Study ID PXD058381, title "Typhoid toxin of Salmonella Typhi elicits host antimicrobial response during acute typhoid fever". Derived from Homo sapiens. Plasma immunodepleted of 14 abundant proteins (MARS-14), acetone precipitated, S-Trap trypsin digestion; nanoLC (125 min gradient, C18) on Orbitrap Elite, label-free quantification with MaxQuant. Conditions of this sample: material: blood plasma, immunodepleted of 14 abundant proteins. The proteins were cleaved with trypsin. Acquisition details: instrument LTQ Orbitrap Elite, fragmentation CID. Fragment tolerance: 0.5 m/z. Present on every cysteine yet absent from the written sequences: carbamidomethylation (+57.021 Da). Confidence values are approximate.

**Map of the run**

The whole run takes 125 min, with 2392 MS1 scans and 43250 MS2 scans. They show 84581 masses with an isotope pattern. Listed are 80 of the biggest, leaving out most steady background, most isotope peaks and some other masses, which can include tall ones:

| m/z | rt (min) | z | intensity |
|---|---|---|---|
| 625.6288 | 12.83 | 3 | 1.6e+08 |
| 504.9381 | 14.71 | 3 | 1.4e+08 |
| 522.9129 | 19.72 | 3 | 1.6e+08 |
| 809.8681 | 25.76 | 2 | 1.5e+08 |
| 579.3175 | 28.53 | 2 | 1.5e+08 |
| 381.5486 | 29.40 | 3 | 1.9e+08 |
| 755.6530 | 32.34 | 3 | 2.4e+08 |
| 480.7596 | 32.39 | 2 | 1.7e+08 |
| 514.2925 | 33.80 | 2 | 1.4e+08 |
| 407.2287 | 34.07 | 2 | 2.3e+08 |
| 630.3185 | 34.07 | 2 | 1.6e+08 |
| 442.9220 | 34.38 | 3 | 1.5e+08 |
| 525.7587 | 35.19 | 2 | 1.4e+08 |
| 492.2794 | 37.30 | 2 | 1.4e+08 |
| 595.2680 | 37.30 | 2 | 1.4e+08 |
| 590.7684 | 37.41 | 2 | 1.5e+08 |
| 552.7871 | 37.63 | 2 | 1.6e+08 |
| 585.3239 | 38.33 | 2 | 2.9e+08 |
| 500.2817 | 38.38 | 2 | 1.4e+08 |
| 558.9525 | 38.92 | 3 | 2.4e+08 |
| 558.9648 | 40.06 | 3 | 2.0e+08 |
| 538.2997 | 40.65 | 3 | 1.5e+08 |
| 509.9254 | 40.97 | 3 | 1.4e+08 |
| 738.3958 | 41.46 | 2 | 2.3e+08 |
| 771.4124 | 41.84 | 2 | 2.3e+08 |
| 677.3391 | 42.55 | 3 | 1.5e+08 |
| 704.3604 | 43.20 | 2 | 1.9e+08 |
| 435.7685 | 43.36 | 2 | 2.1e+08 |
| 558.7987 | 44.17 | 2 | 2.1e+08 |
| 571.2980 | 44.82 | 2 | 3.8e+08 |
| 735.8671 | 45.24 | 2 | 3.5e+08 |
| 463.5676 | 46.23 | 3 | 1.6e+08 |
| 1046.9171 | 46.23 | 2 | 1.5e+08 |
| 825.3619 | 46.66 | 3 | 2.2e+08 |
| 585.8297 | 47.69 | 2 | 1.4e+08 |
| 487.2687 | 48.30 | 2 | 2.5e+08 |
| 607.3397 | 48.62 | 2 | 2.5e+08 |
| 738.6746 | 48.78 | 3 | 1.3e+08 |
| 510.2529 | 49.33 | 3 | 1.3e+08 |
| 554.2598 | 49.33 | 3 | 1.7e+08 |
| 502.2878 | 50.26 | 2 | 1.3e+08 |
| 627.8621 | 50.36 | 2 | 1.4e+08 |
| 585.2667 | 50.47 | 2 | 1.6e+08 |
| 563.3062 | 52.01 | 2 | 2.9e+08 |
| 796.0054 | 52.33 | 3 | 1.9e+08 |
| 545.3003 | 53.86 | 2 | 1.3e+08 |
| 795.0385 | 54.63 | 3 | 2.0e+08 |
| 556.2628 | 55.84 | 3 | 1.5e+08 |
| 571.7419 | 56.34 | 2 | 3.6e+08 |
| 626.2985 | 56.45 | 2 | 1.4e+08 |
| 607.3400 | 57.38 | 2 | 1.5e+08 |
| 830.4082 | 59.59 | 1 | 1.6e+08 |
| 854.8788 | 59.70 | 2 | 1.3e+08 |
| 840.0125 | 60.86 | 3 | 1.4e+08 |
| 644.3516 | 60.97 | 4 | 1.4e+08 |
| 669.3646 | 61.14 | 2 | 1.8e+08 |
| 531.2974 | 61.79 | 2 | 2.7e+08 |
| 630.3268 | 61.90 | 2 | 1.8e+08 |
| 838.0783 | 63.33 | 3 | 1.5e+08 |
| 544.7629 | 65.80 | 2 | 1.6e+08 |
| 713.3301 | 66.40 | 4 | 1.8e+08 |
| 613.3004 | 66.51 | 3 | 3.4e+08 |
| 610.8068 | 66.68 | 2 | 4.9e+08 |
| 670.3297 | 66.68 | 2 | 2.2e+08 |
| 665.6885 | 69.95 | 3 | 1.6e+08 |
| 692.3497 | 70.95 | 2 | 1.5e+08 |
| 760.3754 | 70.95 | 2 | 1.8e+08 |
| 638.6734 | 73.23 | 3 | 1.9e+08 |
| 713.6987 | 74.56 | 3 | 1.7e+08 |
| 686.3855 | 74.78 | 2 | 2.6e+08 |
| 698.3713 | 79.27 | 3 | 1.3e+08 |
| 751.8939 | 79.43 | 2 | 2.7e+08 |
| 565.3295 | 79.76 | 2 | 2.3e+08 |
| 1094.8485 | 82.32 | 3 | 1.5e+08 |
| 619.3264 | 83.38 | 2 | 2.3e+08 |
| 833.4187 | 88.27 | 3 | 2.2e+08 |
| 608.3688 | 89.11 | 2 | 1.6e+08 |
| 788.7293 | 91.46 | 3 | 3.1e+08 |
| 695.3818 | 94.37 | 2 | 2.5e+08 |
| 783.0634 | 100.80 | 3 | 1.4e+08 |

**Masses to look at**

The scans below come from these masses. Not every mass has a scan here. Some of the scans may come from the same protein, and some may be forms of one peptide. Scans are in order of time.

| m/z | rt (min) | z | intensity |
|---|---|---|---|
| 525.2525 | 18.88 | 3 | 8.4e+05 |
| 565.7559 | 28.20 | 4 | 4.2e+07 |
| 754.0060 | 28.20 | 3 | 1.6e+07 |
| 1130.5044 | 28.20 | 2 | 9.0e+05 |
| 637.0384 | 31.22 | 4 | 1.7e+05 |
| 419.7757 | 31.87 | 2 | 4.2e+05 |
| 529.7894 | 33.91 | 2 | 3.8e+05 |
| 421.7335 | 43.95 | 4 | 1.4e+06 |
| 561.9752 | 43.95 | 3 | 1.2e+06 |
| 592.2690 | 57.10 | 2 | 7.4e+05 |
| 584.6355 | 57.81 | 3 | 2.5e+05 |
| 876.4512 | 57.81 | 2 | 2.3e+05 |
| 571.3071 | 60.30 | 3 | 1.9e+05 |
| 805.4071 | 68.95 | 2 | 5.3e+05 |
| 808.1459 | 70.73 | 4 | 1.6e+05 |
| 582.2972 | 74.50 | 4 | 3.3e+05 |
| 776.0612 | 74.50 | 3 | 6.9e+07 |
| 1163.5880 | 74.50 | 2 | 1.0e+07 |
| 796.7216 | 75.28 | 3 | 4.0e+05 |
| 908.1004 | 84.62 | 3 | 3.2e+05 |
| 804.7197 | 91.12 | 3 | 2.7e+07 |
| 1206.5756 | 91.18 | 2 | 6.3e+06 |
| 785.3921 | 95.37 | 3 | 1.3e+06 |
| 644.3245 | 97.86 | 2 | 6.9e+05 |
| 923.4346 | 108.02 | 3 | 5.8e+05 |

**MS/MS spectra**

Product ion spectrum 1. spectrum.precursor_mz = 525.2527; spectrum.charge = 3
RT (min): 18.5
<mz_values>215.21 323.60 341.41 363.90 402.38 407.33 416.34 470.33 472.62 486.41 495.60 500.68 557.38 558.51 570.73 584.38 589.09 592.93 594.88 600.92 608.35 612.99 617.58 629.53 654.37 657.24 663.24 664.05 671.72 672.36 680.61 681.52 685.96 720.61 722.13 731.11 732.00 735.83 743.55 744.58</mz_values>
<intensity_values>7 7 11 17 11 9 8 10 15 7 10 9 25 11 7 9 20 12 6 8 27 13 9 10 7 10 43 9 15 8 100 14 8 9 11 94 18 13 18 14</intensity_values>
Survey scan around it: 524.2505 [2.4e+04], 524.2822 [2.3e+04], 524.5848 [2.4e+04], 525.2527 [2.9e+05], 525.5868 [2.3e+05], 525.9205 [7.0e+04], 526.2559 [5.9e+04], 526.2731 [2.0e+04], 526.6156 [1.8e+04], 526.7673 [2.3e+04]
Call: ITCRN[Deamidated]GQWSEPPK (very likely, 95%)
Source protein: Complement factor H (CFH, P08603) (or a close relative)
Annotated peaks:
| m/z | ion |
|---|---|
| 680.61 | y11(2+) |
| 731.11 | y12(2+) |
| 557.38 | y5 |
| 743.55 | y6 |
| 558.51 | y5 13C |
| 341.41 | y3 |
| 470.33 | y4 |
| 407.33 | b7-H2O(2+) |
| 617.58 | b10(2+) |
| 416.34 | b7(2+) |
| 215.21 | b2 |

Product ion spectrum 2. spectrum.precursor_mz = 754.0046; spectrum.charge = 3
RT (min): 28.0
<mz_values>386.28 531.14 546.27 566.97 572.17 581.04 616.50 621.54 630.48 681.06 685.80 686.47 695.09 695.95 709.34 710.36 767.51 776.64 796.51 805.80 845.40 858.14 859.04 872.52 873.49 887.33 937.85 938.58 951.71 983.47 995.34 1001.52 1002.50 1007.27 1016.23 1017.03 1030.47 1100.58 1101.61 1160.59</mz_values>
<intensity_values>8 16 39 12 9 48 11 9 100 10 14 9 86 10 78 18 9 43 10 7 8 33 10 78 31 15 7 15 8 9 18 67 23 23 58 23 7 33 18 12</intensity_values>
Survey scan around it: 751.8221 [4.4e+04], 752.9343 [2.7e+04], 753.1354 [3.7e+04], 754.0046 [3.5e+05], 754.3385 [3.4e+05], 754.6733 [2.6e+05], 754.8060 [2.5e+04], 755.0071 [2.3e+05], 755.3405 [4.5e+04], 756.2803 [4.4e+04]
Call: TKEEYGHSEVVEYYCNPR (near certain, 99%)
Source protein: Complement factor H (CFH, P08603)
Annotated peaks:
| m/z | ion |
|---|---|
| 630.48 | b11(2+) |
| 695.09 | b12(2+) |
| 709.34 | y5 |
| 872.52 | y6 |
| 1001.52 | y7 |
| 1016.23 | y16(2+) |
| 581.04 | b10(2+) |
| 776.64 | b13(2+) |
| 546.27 | y4 |
| 1100.58 | y8 |
| 858.14 | b14(2+) |
| 873.49 | y6 13C |
| 1002.50 | y7 13C |
| 995.34 | b16(2+) |
| 1101.61 | y8 13C |
| 710.36 | y5 13C |
| 887.33 | y14(2+) |
| 685.80 | b12-H2O(2+) |
| 1160.59 | b10 |
| 796.51 | y13-H2O(2+) |
| 767.51 | b13-H2O(2+) |
| 621.54 | b11-H2O(2+) |
| 983.47 | y7-H2O |
| 845.40 | b7 |
| 386.28 | y3 |
| 951.71 | y15(2+) |
| 937.85 | b15(2+) |
| 805.80 | y13(2+) |

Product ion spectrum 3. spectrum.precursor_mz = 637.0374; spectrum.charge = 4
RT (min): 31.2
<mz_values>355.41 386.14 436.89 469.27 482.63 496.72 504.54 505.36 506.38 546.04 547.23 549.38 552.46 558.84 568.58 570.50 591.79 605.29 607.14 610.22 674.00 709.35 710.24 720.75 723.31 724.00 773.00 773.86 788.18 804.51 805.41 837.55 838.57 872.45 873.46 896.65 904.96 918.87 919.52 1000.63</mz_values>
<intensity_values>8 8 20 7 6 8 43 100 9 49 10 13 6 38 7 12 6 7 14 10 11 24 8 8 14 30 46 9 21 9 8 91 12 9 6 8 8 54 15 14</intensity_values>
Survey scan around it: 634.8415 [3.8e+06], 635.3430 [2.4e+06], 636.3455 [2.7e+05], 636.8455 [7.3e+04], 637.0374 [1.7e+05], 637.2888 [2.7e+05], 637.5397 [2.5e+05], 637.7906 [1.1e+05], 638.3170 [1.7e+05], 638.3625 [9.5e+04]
Call: [Formyl]-EKTKEEYGHSEVVEYYCNPR (long shot, 20%); alternatively EKTKEEYGHS[Formyl]EVVEYYCNPR (long shot, 10%); alternatively something else (likely, 70%)
The doubt is over which residue is modified.
Source protein: Complement factor H (CFH, P08603), if the peptide is right
Annotated peaks, assuming the first:
| m/z | ion |
|---|---|
| 837.55 | b14(2+) |
| 918.87 | b15(2+) |
| 546.04 | y4 |
| 773.00 | b13(2+) |
| 558.84 | b14(3+) |
| 709.35 | y5 |
| 436.89 | y6(2+) |
| 723.31 | b12(2+) |
| 1000.63 | b16(2+) |
| 674.00 | b11(2+) |
| 547.23 | y4 13C |
| 872.45 | y6 |
| 720.75 | y17(3+) or b17(3+) |
| 386.14 | y3 |
| 355.41 | y5(2+) |
| 710.24 | y5 13C |
| 873.46 | y6 13C |
| 591.79 | y14(3+) |

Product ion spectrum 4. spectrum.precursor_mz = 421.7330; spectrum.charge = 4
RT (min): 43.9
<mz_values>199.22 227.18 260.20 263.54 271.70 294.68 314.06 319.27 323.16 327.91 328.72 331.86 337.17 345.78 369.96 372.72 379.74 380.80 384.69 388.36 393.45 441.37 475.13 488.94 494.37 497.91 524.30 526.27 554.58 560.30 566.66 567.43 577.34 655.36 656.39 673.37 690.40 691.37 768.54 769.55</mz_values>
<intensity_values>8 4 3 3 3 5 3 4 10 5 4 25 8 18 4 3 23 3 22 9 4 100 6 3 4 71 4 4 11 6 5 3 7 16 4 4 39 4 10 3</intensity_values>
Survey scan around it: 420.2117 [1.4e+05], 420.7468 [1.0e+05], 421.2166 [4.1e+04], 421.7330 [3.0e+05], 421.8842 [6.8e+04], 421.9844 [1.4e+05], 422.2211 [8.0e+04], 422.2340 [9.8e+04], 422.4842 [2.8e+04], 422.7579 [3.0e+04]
Call: CKSSNLIILEEHLK (near certain, 99%)
Source protein: Complement factor H (CFH, P08603)
Annotated peaks:
| m/z | ion |
|---|---|
| 441.37 | y7(2+) |
| 497.91 | y8(2+) |
| 690.40 | b6 |
| 384.69 | y6(2+) |
| 345.78 | b6(2+) |
| 655.36 | y5 |
| 554.58 | y9(2+) |
| 768.54 | y6 |
| 199.22 | y3(2+) |
| 577.34 | b5 |
| 560.30 | b5-NH3 |
| 526.27 | y4 |
| 656.39 | y5 13C |
| 691.37 | b6 13C |
| 673.37 | b6-NH3 |
| 260.20 | y2 |

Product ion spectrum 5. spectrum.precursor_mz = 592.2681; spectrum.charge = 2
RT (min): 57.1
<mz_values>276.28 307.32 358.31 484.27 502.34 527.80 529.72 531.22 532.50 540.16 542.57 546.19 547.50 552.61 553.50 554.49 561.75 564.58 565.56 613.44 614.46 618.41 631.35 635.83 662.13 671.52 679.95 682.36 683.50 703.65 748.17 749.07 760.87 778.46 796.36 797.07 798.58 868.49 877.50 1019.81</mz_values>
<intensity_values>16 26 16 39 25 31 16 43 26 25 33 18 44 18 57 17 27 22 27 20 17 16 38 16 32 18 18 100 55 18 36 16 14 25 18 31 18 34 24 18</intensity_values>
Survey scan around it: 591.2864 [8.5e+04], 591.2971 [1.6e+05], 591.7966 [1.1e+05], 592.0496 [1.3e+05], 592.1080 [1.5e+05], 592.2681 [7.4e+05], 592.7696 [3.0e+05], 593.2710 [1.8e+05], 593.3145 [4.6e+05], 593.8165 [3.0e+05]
Call: [Formyl]-TGESVEFVCK (very likely, 85%); alternatively something else (long shot, 15%)
Source protein: Complement factor H (CFH, P08603)
Annotated peaks:
| m/z | ion |
|---|---|
| 682.36 | y5 |
| 553.50 | y4 |
| 683.50 | y5 13C |
| 484.27 | b5-H2O |
| 631.35 | b6 |
| 868.49 | y7 |
| 527.80 | y9(2+) |
| 307.32 | y2 |
| 778.46 | b7 |
| 502.34 | b5 |
| 877.50 | b8 |
| 613.44 | b6-H2O |
| 554.49 | y4 13C |

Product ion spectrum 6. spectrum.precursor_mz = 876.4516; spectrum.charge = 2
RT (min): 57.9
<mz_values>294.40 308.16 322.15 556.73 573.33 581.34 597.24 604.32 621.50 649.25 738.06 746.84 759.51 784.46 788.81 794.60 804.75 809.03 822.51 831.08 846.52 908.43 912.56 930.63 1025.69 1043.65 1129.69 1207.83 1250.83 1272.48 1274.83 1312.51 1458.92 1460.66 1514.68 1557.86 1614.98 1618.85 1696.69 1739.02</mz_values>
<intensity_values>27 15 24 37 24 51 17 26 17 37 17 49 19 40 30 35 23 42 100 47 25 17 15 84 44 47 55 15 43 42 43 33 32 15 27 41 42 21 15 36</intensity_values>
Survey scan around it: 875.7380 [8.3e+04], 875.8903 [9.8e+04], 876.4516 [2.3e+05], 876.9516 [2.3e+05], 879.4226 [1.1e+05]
Call: HGVWTQLPQCVAIDK (near certain, 99%)
Source protein: Complement factor H (CFH, P08603)
Annotated peaks:
| m/z | ion |
|---|---|
| 822.51 | b7 |
| 930.63 | y8 |
| 581.34 | b5 |
| 1043.65 | y9 |
| 1272.48 | y11 |
| 1614.98 | y14 |
| 1557.86 | y13 |
| 1458.92 | y12 |
| 294.40 | b3 |
| 604.32 | b10(2+) |
| 912.56 | y8-H2O |
| 1207.83 | b10 |

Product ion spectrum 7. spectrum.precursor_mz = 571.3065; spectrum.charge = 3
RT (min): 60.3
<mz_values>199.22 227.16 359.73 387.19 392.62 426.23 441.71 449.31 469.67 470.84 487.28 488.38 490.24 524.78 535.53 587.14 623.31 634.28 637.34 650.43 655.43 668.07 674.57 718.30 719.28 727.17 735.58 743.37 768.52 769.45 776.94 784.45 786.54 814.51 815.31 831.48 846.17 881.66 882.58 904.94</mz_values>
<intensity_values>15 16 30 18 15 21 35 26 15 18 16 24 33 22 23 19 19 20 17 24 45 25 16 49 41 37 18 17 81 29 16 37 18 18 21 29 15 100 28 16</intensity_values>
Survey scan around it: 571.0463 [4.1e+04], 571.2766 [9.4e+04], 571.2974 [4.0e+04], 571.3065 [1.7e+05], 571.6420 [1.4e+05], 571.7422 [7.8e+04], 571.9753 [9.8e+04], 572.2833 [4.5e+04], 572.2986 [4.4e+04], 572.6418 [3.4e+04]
Compared with scan 4, this peptide measures about 27.99 Da heavier. Shared peaks include scan 4's y3(2+), y5, y6 and y7(2+). Moved by the same mass, divided by the ion's charge: scan 4's b6 to 718.30, b6(2+) to 359.73.
Call: [Formyl]-CKSSNLIILEEHLK (likely, 80%); alternatively CKS[Formyl]SNLIILEEHLK (long shot, 5%); alternatively something else (long shot, 15%)
The doubt is over which residue is modified.
Source protein: Complement factor H (CFH, P08603)
Annotated peaks, assuming the first:
| m/z | ion |
|---|---|
| 881.66 | y7 |
| 768.52 | y6 |
| 718.30 | b6 |
| 655.43 | y5 |
| 727.17 | b12(2+) |
| 441.71 | y7(2+) |
| 359.73 | b6(2+) |
| 769.45 | y6 13C |
| 831.48 | b7 |
| 882.58 | y7 13C |
| 387.19 | b3-NH3 |
| 199.22 | y3(2+) |

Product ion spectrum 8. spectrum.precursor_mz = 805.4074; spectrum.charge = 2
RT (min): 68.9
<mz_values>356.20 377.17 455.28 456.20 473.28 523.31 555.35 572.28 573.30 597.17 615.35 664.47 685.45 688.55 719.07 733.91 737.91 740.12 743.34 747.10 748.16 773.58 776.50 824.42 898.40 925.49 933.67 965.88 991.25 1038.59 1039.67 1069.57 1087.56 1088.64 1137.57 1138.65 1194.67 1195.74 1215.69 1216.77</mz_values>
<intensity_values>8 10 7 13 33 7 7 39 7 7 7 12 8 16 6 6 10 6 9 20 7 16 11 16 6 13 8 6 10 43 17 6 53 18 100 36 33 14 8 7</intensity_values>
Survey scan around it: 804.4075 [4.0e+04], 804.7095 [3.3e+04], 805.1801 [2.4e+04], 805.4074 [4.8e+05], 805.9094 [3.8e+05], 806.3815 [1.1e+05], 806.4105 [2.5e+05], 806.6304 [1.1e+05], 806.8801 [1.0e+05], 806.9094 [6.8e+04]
Call: FSCKPGFTIVGPNSV (near certain, 99%)
Source protein: Complement factor H (CFH, P08603)
Annotated peaks:
| m/z | ion |
|---|---|
| 1137.57 | b10 |
| 1087.56 | y11 |
| 1038.59 | b9 |
| 572.28 | y6 |
| 1138.65 | b10 13C |
| 1194.67 | b11 |
| 473.28 | y5 |
| 747.10 | b14(2+) |
| 1088.64 | y11 13C |
| 1039.67 | b9 13C |
| 688.55 | y13(2+) |
| 824.42 | b7 |
| 1195.74 | b11 13C |
| 456.20 | y5-NH3 |
| 925.49 | b8 |
| 377.17 | b3-H2O |
| 933.67 | y9 |
| 1215.69 | y12 |
| 685.45 | y7 |
| 455.28 | y5-H2O |
| 1216.77 | y12 13C |
| 573.30 | y6 13C |
| 523.31 | b4 |
| 555.35 | y6-NH3 |
| 1069.57 | y11-H2O |

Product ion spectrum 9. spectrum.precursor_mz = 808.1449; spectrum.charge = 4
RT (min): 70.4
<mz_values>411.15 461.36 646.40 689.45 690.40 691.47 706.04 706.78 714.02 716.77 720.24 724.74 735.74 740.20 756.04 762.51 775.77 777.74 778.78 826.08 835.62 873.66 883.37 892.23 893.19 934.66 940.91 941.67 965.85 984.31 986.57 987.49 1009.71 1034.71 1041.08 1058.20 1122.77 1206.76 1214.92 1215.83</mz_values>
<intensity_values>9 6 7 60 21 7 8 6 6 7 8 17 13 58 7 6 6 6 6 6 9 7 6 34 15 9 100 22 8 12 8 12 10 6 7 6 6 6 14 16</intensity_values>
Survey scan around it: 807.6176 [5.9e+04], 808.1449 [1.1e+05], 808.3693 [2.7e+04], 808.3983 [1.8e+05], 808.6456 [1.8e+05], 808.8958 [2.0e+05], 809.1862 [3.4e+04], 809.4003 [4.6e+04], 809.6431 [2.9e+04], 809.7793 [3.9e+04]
Call: WSHPPSCIKTDCLSLPSFENAIPMGEKK (very likely, 90%)
Source protein: Complement factor H (CFH, P08603)
Annotated peaks:
| m/z | ion |
|---|---|
| 940.91 | b16(2+) or y25(3+) |
| 689.45 | y6 |
| 892.23 | b15(2+) |
| 690.40 | y6 13C |
| 724.74 | y13(2+) |
| 1214.92 | b21(2+) |
| 735.74 | b12(2+) |
| 984.31 | b17(2+) |
| 987.49 | y9 |
| 1009.71 | y18-H2O(2+) or y27-NH3(3+) |
| 934.66 | y25-H2O(3+) |
| 411.15 | b3 |
| 835.62 | b14(2+) |
| 873.66 | y8 |
| 461.36 | y4 |

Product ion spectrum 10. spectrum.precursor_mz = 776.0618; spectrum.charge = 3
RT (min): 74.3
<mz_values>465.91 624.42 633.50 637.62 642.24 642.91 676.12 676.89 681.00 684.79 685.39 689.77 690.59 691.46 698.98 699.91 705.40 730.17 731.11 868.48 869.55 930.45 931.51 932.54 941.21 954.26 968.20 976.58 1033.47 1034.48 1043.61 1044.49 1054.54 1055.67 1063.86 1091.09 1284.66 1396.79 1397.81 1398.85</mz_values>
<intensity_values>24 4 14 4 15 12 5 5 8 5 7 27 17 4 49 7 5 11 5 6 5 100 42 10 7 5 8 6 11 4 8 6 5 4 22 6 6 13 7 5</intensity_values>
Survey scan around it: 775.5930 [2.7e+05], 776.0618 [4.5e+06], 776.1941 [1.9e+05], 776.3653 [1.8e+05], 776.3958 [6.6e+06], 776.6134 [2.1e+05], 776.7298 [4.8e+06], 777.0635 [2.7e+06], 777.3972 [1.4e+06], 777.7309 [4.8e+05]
Against scan 6, this peptide measures about 574.27 Da heavier. The peaks in common include that scan's y8 and y9. Moved by the same mass: scan 6's b3 to 868.48 (b8 here), b7 to 1396.79 (b12 here).
Call: SITCIHGVWTQLPQCVAIDK (near certain, 99%)
Source protein: Complement factor H (CFH, P08603)
Annotated peaks:
| m/z | ion |
|---|---|
| 930.45 | y8 |
| 698.98 | b12(2+) |
| 931.51 | y8 13C |
| 689.77 | b12-H2O(2+) |
| 465.91 | y8(2+) |
| 1063.86 | y18(2+) |
| 642.24 | b11(2+) |
| 633.50 | b11-H2O(2+) |
| 1396.79 | b12 |
| 730.17 | y12(2+) |
| 1033.47 | b18(2+) |
| 1043.61 | y9 |
| 941.21 | b16(2+) |
| 1397.81 | b12 13C |
| 868.48 | b8 |
| 976.58 | b17(2+) |
| 1044.49 | y9 13C |
| 705.40 | y6 |
| 1054.54 | b9 |

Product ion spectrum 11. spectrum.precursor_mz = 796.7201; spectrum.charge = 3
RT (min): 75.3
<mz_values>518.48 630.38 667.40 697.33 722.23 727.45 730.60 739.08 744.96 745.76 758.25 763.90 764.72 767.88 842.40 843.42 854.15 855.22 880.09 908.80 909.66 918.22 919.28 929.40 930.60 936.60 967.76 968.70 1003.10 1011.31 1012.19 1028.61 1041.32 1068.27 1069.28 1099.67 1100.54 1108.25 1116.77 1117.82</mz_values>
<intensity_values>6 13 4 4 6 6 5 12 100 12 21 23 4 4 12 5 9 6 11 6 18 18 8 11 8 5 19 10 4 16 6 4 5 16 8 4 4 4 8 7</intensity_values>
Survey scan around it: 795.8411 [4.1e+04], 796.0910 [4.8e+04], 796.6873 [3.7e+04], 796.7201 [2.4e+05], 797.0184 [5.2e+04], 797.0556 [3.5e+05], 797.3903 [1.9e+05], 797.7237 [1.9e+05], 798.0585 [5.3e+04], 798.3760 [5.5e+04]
Call: VGPNSVQCYHFGLSPDLPICK (near certain, 99%)
Source protein: Complement factor H (CFH, P08603)
Annotated peaks:
| m/z | ion |
|---|---|
| 744.96 | y19(3+) |
| 763.90 | y20(3+) |
| 967.76 | y16(2+) |
| 918.22 | y15(2+) |
| 1068.27 | y18(2+) |
| 1011.31 | y17(2+) |
| 630.38 | y5 |
| 842.40 | y7 or b8 |
| 880.09 | b16(2+) |
| 929.40 | y8 |
| 854.15 | y14(2+) |
| 1116.77 | y19(2+) |
| 727.45 | y6-H2O |
| 936.60 | b17(2+) |
| 1099.67 | y10 |

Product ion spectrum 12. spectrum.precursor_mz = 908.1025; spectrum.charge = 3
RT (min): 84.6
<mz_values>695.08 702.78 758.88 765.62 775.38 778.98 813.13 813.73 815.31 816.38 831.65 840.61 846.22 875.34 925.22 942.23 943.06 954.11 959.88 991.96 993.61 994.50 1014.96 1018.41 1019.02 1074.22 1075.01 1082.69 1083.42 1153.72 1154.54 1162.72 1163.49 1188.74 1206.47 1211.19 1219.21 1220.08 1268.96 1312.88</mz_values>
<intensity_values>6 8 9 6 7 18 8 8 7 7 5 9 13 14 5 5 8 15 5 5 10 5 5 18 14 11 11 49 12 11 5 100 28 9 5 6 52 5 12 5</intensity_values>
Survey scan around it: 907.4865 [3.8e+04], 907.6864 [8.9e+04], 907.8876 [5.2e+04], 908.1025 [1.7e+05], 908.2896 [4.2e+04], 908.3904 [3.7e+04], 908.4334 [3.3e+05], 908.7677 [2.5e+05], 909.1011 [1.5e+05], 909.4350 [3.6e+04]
Call: VSVLCQENYLIQEGEEITCKD[Dehydrated]GR (long shot, 20%); alternatively VSVLCQENYLIQEGEEIT[Dehydrated]CKDGR (long shot, 10%); alternatively something else (likely, 70%)
The doubt is over which residue is modified.
Source protein: Complement factor H (CFH, P08603), if the peptide is right
Annotated peaks, assuming the first:
| m/z | ion |
|---|---|
| 1162.72 | y19(2+) |
| 1219.21 | y20(2+) |
| 1082.69 | y18(2+) |
| 1018.41 | y17(2+) |
| 954.11 | y16(2+) |
| 875.34 | y22(3+) |
| 846.22 | y21(3+) |
| 1268.96 | y21(2+) |
| 1153.72 | y19-H2O(2+) |
| 1188.74 | b20-H2O(2+) or b10-H2O |
| 758.88 | y13(2+) |
| 816.38 | b7 |
| 815.31 | y14(2+) |
| 1206.47 | b10 |

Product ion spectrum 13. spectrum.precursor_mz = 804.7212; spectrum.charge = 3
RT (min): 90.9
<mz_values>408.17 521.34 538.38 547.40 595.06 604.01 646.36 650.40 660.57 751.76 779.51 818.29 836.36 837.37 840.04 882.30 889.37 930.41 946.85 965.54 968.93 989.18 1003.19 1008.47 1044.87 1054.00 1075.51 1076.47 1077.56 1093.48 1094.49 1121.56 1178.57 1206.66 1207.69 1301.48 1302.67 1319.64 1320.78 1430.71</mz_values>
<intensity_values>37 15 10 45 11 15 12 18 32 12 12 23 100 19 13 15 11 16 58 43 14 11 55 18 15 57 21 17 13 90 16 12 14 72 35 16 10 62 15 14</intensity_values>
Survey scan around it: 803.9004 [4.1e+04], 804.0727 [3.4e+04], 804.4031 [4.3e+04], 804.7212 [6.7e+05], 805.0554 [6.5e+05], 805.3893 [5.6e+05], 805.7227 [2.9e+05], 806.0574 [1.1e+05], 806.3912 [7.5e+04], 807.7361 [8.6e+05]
Call: VSVLCQENYLIQEGEEITCK (near certain, 99%)
Source protein: Complement factor H (CFH, P08603)
Annotated peaks:
| m/z | ion |
|---|---|
| 836.36 | y7 |
| 1093.48 | y9 or b9 |
| 1206.66 | y10 or b10 |
| 1319.64 | y11 or b11 |
| 946.85 | b16(2+) |
| 1054.00 | b18(2+) |
| 1003.19 | b17(2+) |
| 547.40 | y9(2+) or b9(2+) |
| 965.54 | y8 |
| 408.17 | y3 |
| 660.57 | y11(2+) or b11(2+) |
| 818.29 | y7-H2O |
| 1075.51 | b9-H2O or y9-H2O |
| 837.37 | y7 13C |
| 650.40 | y5 |
| 930.41 | b8 |
| 604.01 | y10(2+) or b10(2+) |
| 521.34 | y4 |
| 882.30 | b15(2+) |
| 1430.71 | b12-NH3 |
| 595.06 | b10-H2O(2+) or y10-H2O(2+) |

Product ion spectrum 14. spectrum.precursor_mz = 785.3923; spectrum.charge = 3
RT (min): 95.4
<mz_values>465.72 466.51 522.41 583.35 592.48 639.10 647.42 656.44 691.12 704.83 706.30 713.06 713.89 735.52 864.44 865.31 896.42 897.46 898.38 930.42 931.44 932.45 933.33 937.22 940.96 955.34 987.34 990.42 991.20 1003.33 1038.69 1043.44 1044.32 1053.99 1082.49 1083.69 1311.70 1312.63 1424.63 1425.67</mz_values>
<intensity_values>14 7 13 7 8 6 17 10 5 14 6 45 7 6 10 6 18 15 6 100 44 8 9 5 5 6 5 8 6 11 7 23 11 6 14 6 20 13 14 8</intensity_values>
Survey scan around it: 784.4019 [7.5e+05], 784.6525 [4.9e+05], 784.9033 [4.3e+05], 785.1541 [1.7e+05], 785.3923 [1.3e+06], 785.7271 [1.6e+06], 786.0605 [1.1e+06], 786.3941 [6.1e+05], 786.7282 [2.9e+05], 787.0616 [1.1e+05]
Call: [Formyl]-SITCIHGVWTQLPQCVAIDK (long shot, 30%); alternatively S[Formyl]ITCIHGVWTQLPQCVAIDK (long shot, 5%); alternatively something else (likely, 65%)
The doubt is over which residue is modified.
Source protein: Complement factor H (CFH, P08603), if the peptide is right
Annotated peaks, assuming the first:
| m/z | ion |
|---|---|
| 930.42 | y8 |
| 713.06 | b12(2+) |
| 931.44 | y8 13C |
| 1043.44 | y9 |
| 1311.70 | b11 |
| 896.42 | b8 |
| 647.42 | b11-H2O(2+) |
| 465.72 | y8(2+) |
| 1424.63 | b12 |
| 1082.49 | b9 |
| 1312.63 | b11 13C |
| 522.41 | y9(2+) |
| 1044.32 | y9 13C |
| 656.44 | b11(2+) |
| 933.33 | y16(2+) |
| 1425.67 | b12 13C |
| 592.48 | b10(2+) |
| 990.42 | b17(2+) |
| 583.35 | b10-H2O(2+) |
| 1083.69 | b9 13C |

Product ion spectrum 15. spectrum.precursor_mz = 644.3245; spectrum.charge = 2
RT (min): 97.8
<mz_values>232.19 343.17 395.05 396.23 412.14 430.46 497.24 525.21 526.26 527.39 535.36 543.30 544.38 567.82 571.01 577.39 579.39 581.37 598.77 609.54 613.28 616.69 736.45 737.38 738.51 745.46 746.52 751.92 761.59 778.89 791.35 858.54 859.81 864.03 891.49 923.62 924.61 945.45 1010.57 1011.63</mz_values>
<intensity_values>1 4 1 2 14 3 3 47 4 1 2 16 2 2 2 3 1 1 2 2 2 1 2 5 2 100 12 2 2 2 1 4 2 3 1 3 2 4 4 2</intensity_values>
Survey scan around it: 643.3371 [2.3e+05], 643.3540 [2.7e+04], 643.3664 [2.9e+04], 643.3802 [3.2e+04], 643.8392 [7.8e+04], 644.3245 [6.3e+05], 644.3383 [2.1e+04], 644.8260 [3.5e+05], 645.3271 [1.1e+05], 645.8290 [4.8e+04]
Call: [Formyl]-WQSIPLCVEK (toss-up, 40%); alternatively something else (toss-up, 60%)
Source protein: Complement factor H (CFH, P08603), if the peptide is right
Annotated peaks:
| m/z | ion |
|---|---|
| 745.46 | y6 |
| 525.21 | b4-H2O |
| 543.30 | b4 |
| 412.14 | b3-H2O |
| 746.52 | y6 13C |
| 858.54 | y7 |
| 343.17 | b2 |
| 945.45 | y8 |
| 535.36 | y4 |
| 544.38 | b4 13C |

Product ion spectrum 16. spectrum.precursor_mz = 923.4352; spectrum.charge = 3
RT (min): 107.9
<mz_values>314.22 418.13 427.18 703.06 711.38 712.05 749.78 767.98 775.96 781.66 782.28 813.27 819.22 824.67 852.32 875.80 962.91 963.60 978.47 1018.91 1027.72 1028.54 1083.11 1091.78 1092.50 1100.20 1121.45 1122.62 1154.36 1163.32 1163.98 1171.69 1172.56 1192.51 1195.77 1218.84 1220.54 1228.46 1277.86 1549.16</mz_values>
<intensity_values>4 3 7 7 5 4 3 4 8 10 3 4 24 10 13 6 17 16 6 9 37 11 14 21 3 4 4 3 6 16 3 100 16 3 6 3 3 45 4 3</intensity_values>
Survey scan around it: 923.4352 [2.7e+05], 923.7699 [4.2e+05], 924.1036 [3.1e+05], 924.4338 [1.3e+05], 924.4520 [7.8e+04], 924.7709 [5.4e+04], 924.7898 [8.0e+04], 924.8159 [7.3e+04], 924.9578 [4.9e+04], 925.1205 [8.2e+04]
Call: [Formyl]-VSVLCQENYLIQEGEEITCKDGR (long shot, 35%); alternatively something else (likely, 65%)
Source protein: Complement factor H (CFH, P08603), if the peptide is right
Annotated peaks:
| m/z | ion |
|---|---|
| 1171.69 | y19(2+) |
| 1228.46 | y20(2+) |
| 1027.72 | y17(2+) |
| 819.22 | y20(3+) |
| 1091.78 | y18(2+) |
| 962.91 | y16(2+) |
| 1163.32 | y19-NH3(2+) |
| 852.32 | y21(3+) |
| 781.66 | y19(3+) |
| 824.67 | y14(2+) |
| 1018.91 | y17-H2O(2+) or y17-NH3(2+) |
| 427.18 | b4 |
| 978.47 | y8 |
| 711.38 | y12(2+) |
| 1277.86 | y21(2+) |
| 1121.45 | b9 |
| 767.98 | y13(2+) |
| 314.22 | b3 |
| 1122.62 | b9 13C |

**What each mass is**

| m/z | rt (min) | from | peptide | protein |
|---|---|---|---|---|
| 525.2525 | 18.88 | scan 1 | ITCRN[Deamidated]GQWSEPPK | CFH (or a close relative) |
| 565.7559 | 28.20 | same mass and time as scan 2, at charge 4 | TKEEYGHSEVVEYYCNPR | CFH |
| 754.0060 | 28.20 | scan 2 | TKEEYGHSEVVEYYCNPR | CFH |
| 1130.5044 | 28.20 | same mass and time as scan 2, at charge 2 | TKEEYGHSEVVEYYCNPR | CFH |
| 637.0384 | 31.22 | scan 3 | [Formyl]-EKTKEEYGHSEVVEYYCNPR (only a guess) | CFH, if the peptide is right |
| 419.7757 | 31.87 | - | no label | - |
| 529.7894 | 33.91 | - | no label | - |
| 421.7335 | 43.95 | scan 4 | CKSSNLIILEEHLK | CFH |
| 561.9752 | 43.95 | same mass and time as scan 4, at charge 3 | CKSSNLIILEEHLK | CFH |
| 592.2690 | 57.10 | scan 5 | [Formyl]-TGESVEFVCK | CFH |
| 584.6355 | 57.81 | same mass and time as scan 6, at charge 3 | HGVWTQLPQCVAIDK | CFH |
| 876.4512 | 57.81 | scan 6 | HGVWTQLPQCVAIDK | CFH |
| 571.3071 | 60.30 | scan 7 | [Formyl]-CKSSNLIILEEHLK (site uncertain) | CFH |
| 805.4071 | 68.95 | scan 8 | FSCKPGFTIVGPNSV | CFH |
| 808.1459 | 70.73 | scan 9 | WSHPPSCIKTDCLSLPSFENAIPMGEKK | CFH |
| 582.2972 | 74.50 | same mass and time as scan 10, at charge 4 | SITCIHGVWTQLPQCVAIDK | CFH |
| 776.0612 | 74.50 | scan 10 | SITCIHGVWTQLPQCVAIDK | CFH |
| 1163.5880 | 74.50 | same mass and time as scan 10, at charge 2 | SITCIHGVWTQLPQCVAIDK | CFH |
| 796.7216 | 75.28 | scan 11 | VGPNSVQCYHFGLSPDLPICK | CFH |
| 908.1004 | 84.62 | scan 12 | VSVLCQENYLIQEGEEITCKD[Dehydrated]GR (only a guess) | CFH, if the peptide is right |
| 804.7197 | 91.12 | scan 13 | VSVLCQENYLIQEGEEITCK | CFH |
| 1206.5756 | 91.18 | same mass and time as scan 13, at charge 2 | VSVLCQENYLIQEGEEITCK | CFH |
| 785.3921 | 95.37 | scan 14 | [Formyl]-SITCIHGVWTQLPQCVAIDK (only a guess) | CFH, if the peptide is right |
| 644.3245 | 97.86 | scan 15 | [Formyl]-WQSIPLCVEK (only a guess) | CFH, if the peptide is right |
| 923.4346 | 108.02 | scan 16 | [Formyl]-VSVLCQENYLIQEGEEITCKDGR (only a guess) | CFH, if the peptide is right |

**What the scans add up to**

- Scans 1, 2, 4, 5, 6, 7, 8, 9, 10, 11 and 13: 10 peptides of Complement factor H (CFH, P08603). These scans cover residues 595-624, 645-662, 730-749, 753-766, 835-854, 978-1005, 1150-1162 and 1193-1202 of its 1231 residues. 1 of the peptides could also come from a close relative. Scans 3, 12, 14, 15 and 16 may belong here too.